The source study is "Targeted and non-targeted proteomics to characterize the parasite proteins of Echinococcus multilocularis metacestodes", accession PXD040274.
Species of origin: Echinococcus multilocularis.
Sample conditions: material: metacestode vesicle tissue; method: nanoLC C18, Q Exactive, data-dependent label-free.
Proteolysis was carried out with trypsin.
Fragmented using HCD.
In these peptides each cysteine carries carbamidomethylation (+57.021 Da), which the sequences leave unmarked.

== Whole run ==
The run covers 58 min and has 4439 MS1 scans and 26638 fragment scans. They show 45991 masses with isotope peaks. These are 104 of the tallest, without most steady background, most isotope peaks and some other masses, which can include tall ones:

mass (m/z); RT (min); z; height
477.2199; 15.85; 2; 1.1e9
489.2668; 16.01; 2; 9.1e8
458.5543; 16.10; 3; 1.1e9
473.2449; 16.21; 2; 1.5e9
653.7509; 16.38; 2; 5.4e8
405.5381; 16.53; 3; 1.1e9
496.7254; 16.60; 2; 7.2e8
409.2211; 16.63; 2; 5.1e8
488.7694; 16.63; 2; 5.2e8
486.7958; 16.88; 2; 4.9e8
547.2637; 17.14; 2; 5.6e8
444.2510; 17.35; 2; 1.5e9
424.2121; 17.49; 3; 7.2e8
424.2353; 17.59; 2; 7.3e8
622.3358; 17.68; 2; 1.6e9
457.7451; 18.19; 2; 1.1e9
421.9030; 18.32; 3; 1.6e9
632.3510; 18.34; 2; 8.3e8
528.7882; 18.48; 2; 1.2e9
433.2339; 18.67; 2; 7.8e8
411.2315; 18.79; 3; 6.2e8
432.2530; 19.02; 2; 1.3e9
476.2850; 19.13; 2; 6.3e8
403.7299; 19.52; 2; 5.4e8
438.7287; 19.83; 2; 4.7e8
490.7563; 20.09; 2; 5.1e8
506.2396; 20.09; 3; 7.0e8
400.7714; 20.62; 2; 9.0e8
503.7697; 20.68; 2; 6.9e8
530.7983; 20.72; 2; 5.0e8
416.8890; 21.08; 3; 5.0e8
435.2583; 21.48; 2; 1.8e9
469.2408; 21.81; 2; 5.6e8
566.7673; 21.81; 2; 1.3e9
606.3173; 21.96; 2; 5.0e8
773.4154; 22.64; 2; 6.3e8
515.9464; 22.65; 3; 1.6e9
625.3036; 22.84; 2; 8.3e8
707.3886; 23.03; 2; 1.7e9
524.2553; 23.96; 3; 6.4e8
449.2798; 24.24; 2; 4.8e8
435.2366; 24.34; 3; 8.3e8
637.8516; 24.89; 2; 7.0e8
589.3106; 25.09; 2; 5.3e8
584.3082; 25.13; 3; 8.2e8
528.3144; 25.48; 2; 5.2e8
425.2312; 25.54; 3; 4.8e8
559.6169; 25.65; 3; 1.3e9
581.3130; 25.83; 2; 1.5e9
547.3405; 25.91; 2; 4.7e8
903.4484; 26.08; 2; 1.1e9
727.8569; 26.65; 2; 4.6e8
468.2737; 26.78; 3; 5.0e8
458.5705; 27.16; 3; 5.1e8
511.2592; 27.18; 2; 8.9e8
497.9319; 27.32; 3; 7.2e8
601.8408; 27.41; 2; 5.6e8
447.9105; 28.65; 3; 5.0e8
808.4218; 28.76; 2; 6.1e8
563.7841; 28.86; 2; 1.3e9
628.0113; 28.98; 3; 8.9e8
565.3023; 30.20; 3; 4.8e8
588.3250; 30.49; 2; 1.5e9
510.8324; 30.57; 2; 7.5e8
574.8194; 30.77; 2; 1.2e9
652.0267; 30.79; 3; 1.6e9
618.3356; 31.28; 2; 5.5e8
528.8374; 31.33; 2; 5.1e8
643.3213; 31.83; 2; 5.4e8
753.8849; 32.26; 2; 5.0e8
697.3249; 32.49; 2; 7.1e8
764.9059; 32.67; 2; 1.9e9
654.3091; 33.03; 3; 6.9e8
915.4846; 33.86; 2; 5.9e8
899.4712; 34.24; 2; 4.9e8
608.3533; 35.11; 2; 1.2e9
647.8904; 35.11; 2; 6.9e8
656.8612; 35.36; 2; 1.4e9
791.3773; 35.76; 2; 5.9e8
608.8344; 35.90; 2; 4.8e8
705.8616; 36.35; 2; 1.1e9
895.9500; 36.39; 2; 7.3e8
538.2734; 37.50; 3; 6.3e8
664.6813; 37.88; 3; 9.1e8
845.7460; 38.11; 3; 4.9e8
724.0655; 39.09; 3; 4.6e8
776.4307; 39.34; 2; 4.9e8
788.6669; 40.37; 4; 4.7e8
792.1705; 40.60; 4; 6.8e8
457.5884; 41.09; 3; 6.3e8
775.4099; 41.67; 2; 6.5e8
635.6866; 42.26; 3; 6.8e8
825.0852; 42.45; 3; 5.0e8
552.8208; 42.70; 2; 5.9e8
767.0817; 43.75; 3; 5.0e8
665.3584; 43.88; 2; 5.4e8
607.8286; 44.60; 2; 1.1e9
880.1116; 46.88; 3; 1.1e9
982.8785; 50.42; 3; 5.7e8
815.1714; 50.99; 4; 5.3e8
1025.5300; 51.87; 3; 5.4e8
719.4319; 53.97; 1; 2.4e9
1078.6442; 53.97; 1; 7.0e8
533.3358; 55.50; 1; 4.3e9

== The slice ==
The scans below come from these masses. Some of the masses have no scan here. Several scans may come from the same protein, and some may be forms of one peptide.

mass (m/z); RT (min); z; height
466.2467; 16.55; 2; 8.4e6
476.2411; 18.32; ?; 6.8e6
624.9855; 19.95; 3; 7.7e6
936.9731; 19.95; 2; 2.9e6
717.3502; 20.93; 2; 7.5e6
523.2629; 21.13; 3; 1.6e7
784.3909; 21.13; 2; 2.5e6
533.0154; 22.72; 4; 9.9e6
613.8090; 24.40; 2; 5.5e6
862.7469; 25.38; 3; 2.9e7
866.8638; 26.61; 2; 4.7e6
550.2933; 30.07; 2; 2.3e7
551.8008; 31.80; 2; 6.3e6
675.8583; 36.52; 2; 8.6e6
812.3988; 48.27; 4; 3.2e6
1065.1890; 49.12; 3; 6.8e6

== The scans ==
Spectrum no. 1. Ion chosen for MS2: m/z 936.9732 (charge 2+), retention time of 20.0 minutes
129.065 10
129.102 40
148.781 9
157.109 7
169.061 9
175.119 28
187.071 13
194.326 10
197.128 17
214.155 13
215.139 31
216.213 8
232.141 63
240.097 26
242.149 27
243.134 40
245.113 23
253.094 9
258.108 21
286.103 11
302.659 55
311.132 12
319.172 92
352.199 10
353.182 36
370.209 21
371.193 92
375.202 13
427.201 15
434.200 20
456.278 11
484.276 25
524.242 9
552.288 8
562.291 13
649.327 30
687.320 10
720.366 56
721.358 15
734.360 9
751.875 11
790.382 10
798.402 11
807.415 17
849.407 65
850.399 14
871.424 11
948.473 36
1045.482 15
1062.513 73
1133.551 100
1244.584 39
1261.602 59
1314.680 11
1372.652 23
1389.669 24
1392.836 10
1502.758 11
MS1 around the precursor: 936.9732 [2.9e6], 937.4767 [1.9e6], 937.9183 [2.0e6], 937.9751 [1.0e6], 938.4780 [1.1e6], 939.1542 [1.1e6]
Best hit: LEQLQQANVEASKDSGR
Conf.: confident
What each peak is:
y1-18	157.109
y1	175.119
internal QL-28	214.155
a2	215.139
y2	232.141
internal EQ-18	240.097
internal QL	242.149
b2	243.134
internal EQ	258.108
y3	319.172
b3-18	353.182
internal QLQ	370.209
b3	371.193
y4	434.200
a4	456.278
b4	484.276
y5	562.291
y6	649.327
y7	720.366
y14^2+	751.875
y8	849.407
y16-18^2+	871.424
y9	948.473
y10-17	1045.482
y10	1062.513
y11	1133.551
y12-17	1244.584
y12	1261.602
y13-17	1372.652
y13	1389.669
y14	1502.758

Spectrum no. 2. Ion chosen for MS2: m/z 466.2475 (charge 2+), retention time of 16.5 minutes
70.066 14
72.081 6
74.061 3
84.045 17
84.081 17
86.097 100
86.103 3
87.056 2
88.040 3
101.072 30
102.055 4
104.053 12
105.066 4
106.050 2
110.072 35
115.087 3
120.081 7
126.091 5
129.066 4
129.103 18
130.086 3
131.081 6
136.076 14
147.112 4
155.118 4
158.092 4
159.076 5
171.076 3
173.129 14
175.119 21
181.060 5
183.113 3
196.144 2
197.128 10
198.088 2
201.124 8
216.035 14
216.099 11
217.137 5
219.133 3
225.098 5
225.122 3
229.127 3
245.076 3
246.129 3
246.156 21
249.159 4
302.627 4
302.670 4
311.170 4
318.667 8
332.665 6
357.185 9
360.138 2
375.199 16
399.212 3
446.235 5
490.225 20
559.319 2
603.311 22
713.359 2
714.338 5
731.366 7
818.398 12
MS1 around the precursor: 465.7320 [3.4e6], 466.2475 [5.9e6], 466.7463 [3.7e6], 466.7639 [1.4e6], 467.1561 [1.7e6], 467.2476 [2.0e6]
Best hit: LSQIDEAR
Conf.: confident
What each peak is:
imm. E-18	84.045
imm. L/I	86.097
imm. D	88.040
imm. Q	101.072
imm. E	102.055
y1-17	158.092
a2	173.129
y1	175.119
b2-18	183.113
internal SQ-18	198.088
b2	201.124
internal SQ	216.099
y2-17	229.127
internal DE	245.076
y2	246.156
b3-18	311.170
y3-18	357.185
y3	375.199
y4	490.225
y5	603.311
y6-18	713.359
y6-17	714.338
y6	731.366
y7	818.398

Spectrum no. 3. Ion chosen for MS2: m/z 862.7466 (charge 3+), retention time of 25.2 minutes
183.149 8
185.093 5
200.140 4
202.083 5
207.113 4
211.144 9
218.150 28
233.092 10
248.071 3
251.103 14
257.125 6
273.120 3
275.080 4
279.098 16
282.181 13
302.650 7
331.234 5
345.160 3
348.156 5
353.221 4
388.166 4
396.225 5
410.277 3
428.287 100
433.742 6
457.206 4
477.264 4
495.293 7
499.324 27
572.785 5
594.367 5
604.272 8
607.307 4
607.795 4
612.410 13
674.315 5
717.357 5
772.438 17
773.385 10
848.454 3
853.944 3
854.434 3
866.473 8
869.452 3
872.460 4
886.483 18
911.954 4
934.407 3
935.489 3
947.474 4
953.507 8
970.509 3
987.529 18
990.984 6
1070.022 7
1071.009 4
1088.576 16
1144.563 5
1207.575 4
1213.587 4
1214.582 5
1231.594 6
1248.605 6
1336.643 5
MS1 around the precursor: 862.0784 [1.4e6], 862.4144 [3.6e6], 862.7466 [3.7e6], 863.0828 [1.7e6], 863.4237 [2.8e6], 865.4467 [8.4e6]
Best hit: ATSSTGTSASESTEYRSPSPLNISR
Conf.: tentative
What each peak is:
y8-17^2+	433.742
y9-17^2+	477.264
y8-17	866.473
y16^2+	911.954
y17^2+	947.474
y9-17	953.507
y18^2+	990.984
y20^2+	1070.022
y23^2+	1207.575

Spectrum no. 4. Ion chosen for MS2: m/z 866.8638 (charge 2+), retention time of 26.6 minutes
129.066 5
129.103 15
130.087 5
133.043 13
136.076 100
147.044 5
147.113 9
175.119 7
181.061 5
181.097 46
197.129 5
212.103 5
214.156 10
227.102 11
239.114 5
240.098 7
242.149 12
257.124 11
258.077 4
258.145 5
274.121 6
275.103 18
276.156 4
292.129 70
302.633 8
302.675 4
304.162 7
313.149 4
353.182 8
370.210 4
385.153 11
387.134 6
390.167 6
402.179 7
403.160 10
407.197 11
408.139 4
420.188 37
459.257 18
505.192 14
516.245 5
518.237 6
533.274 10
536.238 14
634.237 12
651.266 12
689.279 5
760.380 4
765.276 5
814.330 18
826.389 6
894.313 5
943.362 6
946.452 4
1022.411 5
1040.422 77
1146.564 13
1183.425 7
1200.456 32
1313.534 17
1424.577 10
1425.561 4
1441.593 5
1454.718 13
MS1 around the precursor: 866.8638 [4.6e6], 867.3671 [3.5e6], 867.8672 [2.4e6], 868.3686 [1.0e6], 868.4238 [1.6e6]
Best hit: YQQLCPEYDEMEK
Conf.: confident
What each peak is:
y1-18	129.103
y1-17	130.087
imm. C(cam)	133.043
imm. Y	136.076
y1	147.113
internal QL-28	214.156
internal PE	227.102
internal QL	242.149
internal QQ	257.124
y2-18	258.145
b2-18	274.121
b2-17	275.103
y2	276.156
b2	292.129
internal QQL	370.210
internal CPE	387.134
y3-17	390.167
b3-18	402.179
b3-17	403.160
y3	407.197
internal EYD	408.139
b3	420.188
internal PEYD	505.192
b4-17	516.245
b4	533.274
y4	536.238
y5-17	634.237
y5	651.266
internal PEYDEM	765.276
y6	814.330
y8-18	1022.411
y8	1040.422
y9-17	1183.425
y9	1200.456
y10	1313.534
y11-17	1424.577
y11	1441.593

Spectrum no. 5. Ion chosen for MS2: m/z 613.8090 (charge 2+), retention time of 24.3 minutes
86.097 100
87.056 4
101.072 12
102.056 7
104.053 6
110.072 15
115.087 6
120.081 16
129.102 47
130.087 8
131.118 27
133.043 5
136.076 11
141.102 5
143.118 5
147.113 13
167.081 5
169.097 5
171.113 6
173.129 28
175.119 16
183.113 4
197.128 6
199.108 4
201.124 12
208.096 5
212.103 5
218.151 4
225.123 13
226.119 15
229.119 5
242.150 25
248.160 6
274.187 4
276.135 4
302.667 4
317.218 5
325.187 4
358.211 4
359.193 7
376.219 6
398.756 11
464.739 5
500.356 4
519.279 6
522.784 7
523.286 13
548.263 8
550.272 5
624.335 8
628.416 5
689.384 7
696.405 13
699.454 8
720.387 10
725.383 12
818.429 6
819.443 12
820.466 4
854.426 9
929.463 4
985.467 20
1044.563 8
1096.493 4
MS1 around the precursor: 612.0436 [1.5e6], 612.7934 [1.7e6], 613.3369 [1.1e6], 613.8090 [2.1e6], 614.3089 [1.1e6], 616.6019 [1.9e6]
Best hit: IQMETTFQTK
Conf.: confident
What each peak is:
imm. L/I	86.097
imm. Q	101.072
imm. E	102.056
imm. M	104.053
imm. F	120.081
y1-18	129.102
y1-17	130.087
y1	147.113
b2-17	225.123
b2	242.150
y2	248.160
internal FQ	276.135
y3-18	358.211
y3-17	359.193
y3	376.219
y4	523.286
y9-18^2+	548.263
y5	624.335
y6	725.383
y7	854.426
y8	985.467
y9-17	1096.493

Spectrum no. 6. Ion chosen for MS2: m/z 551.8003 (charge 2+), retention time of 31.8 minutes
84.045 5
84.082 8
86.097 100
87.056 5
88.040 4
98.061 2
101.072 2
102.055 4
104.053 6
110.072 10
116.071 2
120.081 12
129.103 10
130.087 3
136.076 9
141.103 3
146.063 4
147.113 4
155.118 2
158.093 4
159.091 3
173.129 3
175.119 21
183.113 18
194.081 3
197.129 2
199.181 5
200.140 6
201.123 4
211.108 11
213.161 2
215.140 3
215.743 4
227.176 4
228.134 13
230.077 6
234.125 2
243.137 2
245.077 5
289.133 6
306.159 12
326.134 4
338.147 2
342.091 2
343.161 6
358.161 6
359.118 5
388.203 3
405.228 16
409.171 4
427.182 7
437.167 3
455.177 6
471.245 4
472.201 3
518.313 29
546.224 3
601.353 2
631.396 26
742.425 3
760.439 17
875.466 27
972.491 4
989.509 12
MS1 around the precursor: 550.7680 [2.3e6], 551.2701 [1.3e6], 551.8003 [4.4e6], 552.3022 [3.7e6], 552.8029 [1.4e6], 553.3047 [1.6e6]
Best hit: LNDELLVMR
Conf.: confident
What each peak is:
imm. E-18	84.045
imm. L/I	86.097
imm. N	87.056
imm. D	88.040
imm. E	102.055
imm. M	104.053
y1-17	158.093
y1	175.119
internal LL-28	199.181
a2	200.140
b2-17	211.108
internal LV	213.161
internal LL	227.176
b2	228.134
internal ND	230.077
internal DE	245.077
y2-17	289.133
y2	306.159
b3-17	326.134
b3	343.161
internal DEL	358.161
internal NDE	359.118
y3-17	388.203
y3	405.228
b4-17	455.177
internal DELL	471.245
b4	472.201
y4	518.313
y5	631.396
y6-18	742.425
y6	760.439
y7	875.466
y8-17	972.491
y8	989.509

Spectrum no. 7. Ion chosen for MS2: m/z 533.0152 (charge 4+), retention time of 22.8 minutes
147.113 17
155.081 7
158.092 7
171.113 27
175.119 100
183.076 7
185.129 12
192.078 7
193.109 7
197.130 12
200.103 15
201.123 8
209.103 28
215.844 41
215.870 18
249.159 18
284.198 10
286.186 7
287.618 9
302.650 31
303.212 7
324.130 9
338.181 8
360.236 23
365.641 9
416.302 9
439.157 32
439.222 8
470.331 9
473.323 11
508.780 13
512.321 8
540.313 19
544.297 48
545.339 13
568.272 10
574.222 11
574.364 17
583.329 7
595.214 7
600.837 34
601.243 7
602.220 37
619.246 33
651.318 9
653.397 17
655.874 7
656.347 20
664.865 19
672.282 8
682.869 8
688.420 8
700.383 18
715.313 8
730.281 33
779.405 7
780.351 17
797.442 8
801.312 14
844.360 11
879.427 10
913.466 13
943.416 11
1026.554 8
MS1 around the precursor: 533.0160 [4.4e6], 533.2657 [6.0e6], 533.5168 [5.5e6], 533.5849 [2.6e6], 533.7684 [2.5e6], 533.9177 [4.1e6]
Best hit: AHDDYQAQLAAERDEIKR
Conf.: confident
What each peak is:
y1-17	158.092
y1	175.119
internal LA	185.129
internal QA	200.103
b2	209.103
y2-17	286.186
y2	303.212
b3	324.130
b6^2+	365.641
y3	416.302
b4	439.157
y8^2+	508.780
y9^2+	544.297
y4	545.339
a5	574.222
y10^2+	600.837
b5	602.220
y11-17^2+	656.347
y11^2+	664.865
y12^2+	700.383
b6	730.281
b7	801.312

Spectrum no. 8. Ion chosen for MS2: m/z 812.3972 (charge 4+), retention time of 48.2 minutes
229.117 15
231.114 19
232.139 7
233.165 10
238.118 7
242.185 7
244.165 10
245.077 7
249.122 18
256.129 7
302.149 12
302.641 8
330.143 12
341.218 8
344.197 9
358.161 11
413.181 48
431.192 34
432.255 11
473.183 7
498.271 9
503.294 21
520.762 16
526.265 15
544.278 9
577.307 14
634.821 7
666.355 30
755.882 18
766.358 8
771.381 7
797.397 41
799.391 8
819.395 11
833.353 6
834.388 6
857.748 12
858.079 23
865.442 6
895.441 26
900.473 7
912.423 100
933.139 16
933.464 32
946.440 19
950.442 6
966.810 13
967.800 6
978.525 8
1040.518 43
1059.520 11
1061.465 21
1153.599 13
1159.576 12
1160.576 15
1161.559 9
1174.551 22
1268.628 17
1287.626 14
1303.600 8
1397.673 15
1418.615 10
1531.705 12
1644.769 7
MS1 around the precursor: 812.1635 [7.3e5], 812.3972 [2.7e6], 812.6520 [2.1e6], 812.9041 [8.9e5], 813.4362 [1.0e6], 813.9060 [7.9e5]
Best hit: EAFTLIDQN(deam)RDGFIDIEDLKDMYASLGR
Conf.: tentative
Other contenders: EAFTLIDQNRDGFIDIEDLKDMYASLGR at M+1 (doubtful); EAFTLIDQ(deam)NRDGFIDIEDLKDMYASLGR (doubtful)
What each peak is, assuming the first:
internal ID	229.117
internal FT-18	231.114
y2	232.139
internal LK	242.185
internal ED	245.077
internal FT	249.122
b3-18	330.143
internal DIE	358.161
b4-18	431.192
y4	432.255
y5	503.294
y9^2+	520.762
b5-18	544.278
y10^2+	577.307
y11^2+	634.821
y6	666.355
y13^2+	755.882
y7	797.397
y8	912.423
y24^3+	933.464
y9	1040.518
y10	1153.599
y11	1268.628
y12	1397.673

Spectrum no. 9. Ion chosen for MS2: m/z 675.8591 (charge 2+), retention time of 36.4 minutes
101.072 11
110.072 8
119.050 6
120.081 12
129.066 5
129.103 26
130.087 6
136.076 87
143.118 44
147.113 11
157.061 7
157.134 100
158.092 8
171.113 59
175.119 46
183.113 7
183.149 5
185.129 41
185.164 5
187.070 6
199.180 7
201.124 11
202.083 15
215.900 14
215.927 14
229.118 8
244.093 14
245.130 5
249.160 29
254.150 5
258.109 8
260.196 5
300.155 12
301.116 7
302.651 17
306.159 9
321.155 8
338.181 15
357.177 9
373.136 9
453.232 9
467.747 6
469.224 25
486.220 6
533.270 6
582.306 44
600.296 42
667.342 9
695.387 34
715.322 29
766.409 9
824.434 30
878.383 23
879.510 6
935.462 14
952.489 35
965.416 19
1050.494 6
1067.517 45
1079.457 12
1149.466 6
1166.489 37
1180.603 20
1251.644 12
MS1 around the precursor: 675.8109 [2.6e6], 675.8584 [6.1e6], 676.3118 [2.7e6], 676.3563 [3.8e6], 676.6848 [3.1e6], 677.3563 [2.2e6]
Best hit: VALDQEILMYR
Conf.: confident
What each peak is:
imm. Q	101.072
imm. Y	136.076
a2	143.118
y1-17	158.092
b2	171.113
y1	175.119
internal LD-28	201.124
internal LD	229.118
internal DQ	244.093
internal LM	245.130
internal QE	258.109
internal ALD	300.155
y2-17	321.155
y2	338.181
internal LDQ	357.177
internal DQE	373.136
y7-18^2+	467.747
y3	469.224
internal LDQE	486.220
y4	582.306
parent-17^2+	667.342
y5	695.387
y6	824.434
y7-17	935.462
y7	952.489
y8-17	1050.494
y8	1067.517
y9	1180.603
y10	1251.644
Likely interfering peptide: ALSNSYDFFMR/2 at m/z 675.81, with b2 185.129, y2 306.159, y4 600.296, y5 715.322, y6 878.383, y7 965.416, y8 1079.457, y9 1166.489

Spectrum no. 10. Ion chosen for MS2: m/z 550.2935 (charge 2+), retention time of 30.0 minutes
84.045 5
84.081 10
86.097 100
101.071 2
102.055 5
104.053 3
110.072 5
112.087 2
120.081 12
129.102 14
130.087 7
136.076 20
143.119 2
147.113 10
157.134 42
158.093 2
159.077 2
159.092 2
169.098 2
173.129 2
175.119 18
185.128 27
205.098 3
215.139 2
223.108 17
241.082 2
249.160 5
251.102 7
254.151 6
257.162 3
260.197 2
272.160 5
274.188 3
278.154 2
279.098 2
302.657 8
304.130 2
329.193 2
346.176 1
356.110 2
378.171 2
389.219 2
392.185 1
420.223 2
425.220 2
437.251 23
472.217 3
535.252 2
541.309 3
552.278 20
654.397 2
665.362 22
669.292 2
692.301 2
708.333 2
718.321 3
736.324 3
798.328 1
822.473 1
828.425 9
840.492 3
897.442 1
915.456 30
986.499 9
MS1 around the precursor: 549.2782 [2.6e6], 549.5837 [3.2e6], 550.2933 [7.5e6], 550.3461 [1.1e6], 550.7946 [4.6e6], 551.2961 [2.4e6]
Best hit: LASYIDYVR
Conf.: confident
What each peak is:
imm. L/I	86.097
imm. R-17	112.087
imm. Y	136.076
a2	157.134
y1-17	158.093
internal AS	159.077
y1	175.119
b2	185.128
internal SY-28	223.108
internal SY	251.102
b3-18	254.151
y2-17	257.162
b3	272.160
y2	274.188
internal DY	279.098
internal YID	392.185
y3-17	420.223
y3	437.251
y4-17	535.252
y4	552.278
y5	665.362
y6	828.425
y7-18	897.442
y7	915.456
y8	986.499
Likely interfering peptide: AERDYTIEEDFMK/3 at m/z 549.58, with y1 147.113, y2 278.154, y3 425.220, b4 472.217, y5 669.292, b6 736.324

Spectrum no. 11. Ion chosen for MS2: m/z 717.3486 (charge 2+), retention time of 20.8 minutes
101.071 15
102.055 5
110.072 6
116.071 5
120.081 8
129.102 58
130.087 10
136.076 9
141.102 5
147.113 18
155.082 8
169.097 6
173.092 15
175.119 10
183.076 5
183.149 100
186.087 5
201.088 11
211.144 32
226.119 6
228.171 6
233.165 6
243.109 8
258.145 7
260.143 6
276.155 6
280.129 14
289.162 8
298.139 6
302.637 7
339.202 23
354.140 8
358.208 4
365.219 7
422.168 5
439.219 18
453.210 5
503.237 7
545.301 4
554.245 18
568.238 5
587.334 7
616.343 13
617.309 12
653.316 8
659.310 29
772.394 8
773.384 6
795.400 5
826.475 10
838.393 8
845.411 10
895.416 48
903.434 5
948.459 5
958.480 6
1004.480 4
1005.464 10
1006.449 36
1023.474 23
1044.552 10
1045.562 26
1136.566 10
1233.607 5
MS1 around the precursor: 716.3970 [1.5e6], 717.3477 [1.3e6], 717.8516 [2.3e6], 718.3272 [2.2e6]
Best hit: EAPIQGGQVDYEK
Conf.: confident
What each peak is:
imm. Q	101.071
a1	102.055
y1-18	129.102
y1-17	130.087
imm. Y	136.076
y1	147.113
a2	173.092
b2-18	183.076
b2	201.088
internal QGG	243.109
y2-18	258.145
y2	276.155
b3-18	280.129
b3	298.139
internal PIQ	339.202
y3	439.219
y9-18^2+	503.237
y4	554.245
y11^2+	617.309
y7	838.393
y8	895.416
y9-18	1005.464
y9-17	1006.449
y9	1023.474
y10	1136.566
y11	1233.607

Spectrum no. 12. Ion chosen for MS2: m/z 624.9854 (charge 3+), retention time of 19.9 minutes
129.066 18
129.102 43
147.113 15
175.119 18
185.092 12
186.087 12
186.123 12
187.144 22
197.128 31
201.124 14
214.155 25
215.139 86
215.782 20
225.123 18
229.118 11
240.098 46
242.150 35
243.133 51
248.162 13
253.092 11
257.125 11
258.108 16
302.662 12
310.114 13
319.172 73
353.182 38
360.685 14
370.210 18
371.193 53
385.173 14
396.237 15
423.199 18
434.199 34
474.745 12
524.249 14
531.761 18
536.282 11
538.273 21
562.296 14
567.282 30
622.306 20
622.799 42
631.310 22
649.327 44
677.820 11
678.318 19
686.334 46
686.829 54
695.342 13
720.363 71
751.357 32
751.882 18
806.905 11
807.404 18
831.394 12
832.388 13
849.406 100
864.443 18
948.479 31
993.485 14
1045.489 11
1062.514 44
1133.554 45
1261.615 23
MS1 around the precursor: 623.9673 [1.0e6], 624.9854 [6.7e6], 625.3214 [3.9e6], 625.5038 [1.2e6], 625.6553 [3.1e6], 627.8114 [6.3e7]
Same neutral mass as scan 1, at another charge and at about the same time. Recurring here: scan 1's y6, y7, y8, y9, y10, y11, y12 and y14^2+.
Best hit: LEQLQQANVEASKDSGR
Conf.: confident
What each peak is:
y1	175.119
internal AN	186.087
internal VE-28	201.124
internal QL-28	214.155
a2	215.139
b2-18	225.123
internal VE	229.118
internal EQ-18	240.098
internal QL	242.150
b2	243.133
internal QQ	257.125
internal EQ	258.108
y3	319.172
b3-18	353.182
y7^2+	360.685
internal QLQ	370.210
b3	371.193
y4	434.199
y9^2+	474.745
y10^2+	531.761
y5	562.296
y11^2+	567.282
y12-18^2+	622.306
y12-17^2+	622.799
y12^2+	631.310
y6	649.327
y13-18^2+	686.334
y13-17^2+	686.829
y13^2+	695.342
y7	720.363
y14^2+	751.882
y15-18^2+	806.905
y15-17^2+	807.404
y8-18	831.394
y8	849.406
y9	948.479
y10-17	1045.489
y10	1062.514
y11	1133.554
y12	1261.615
Likely interfering peptide: SPAEISSEVSSR/2 at m/z 624.81, with b2 185.092, b4 385.173, y7 751.357, y8 864.443, y9 993.485

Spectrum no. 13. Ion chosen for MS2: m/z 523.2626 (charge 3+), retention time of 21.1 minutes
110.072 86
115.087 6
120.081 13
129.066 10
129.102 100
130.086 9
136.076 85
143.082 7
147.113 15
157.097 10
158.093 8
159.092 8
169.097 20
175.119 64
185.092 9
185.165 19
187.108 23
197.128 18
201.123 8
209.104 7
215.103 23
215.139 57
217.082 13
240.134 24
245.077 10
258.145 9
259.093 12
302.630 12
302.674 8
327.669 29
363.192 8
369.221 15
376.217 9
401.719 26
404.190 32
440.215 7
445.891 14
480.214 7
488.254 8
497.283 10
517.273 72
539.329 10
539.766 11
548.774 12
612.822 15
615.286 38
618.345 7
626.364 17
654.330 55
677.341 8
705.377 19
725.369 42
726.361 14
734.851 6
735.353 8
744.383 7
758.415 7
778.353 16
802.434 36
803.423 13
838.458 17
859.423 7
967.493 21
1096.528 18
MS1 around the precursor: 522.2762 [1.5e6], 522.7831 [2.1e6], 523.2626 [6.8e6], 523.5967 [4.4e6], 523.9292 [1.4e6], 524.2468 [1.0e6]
Best hit: VDEKEELAHLNDR
Conf.: confident
What each peak is:
imm. H	110.072
y1-17	158.093
y1	175.119
a2	187.108
internal AH	209.104
b2	215.103
internal DE-28	217.082
internal EK-18	240.134
internal DE	245.077
internal EK	258.145
internal EE	259.093
y5^2+	327.669
y6^2+	363.192
y3	404.190
y4	517.273
y9-18^2+	539.766
y9^2+	548.774
y10^2+	612.822
y5	654.330
y11^2+	677.341
y6	725.369
y12^2+	734.851
y12^2+ M+1	735.353
y7	838.458
y8	967.493
y9	1096.528

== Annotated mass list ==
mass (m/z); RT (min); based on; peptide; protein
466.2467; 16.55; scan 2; LSQIDEAR; Lamin (A0A068YFE8)
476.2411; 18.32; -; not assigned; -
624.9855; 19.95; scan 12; LEQLQQANVEASKDSGR; Lamin (A0A068YFE8)
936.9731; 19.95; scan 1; LEQLQQANVEASKDSGR; Lamin (A0A068YFE8)
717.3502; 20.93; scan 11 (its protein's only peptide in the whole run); EAPIQGGQVDYEK; Myosin regulatory light chain (A0A087VYB0) (rests on one peptide)
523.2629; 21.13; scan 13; VDEKEELAHLNDR; Lamin (A0A068YFE8)
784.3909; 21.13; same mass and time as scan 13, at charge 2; VDEKEELAHLNDR; Lamin (A0A068YFE8)
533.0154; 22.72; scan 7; AHDDYQAQLAAERDEIKR; Lamin (A0A068YFE8)
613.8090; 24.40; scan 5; IQMETTFQTK; Lamin (A0A068YFE8)
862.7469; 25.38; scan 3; ATSSTGTSASESTEYRSPSPLNISR (uncertain); Lamin (A0A068YFE8), if the peptide is right
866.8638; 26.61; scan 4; YQQLCPEYDEMEK; Lamin (A0A068YFE8)
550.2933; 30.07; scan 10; LASYIDYVR; Lamin (A0A068YFE8)
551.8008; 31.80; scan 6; LNDELLVMR; Lamin (A0A068YFE8)
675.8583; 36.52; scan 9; VALDQEILMYR; Lamin (A0A068YFE8)
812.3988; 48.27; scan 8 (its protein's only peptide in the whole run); EAFTLIDQN(deam)RDGFIDIEDLKDMYASLGR (uncertain); Myosin regulatory light chain (A0A087VYB0) (rests on one peptide)
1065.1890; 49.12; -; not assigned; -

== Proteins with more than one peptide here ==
- Scans 1, 2, 4, 5, 6, 7, 9, 10, 12 and 13: 9 peptides of Lamin (EmuJ_000973400, A0A068YFE8). These scans cover residues 90-111, 132-139, 212-224, 311-346, 380-397 and 417-427 of its 659 residues. Scan 3 may belong here too.
- Scans 8 and 11: 2 peptides of Myosin regulatory light chain (EmuJ_000109900, A0A087VYB0). These scans cover residues 55-82 and 164-176 of its 188 residues.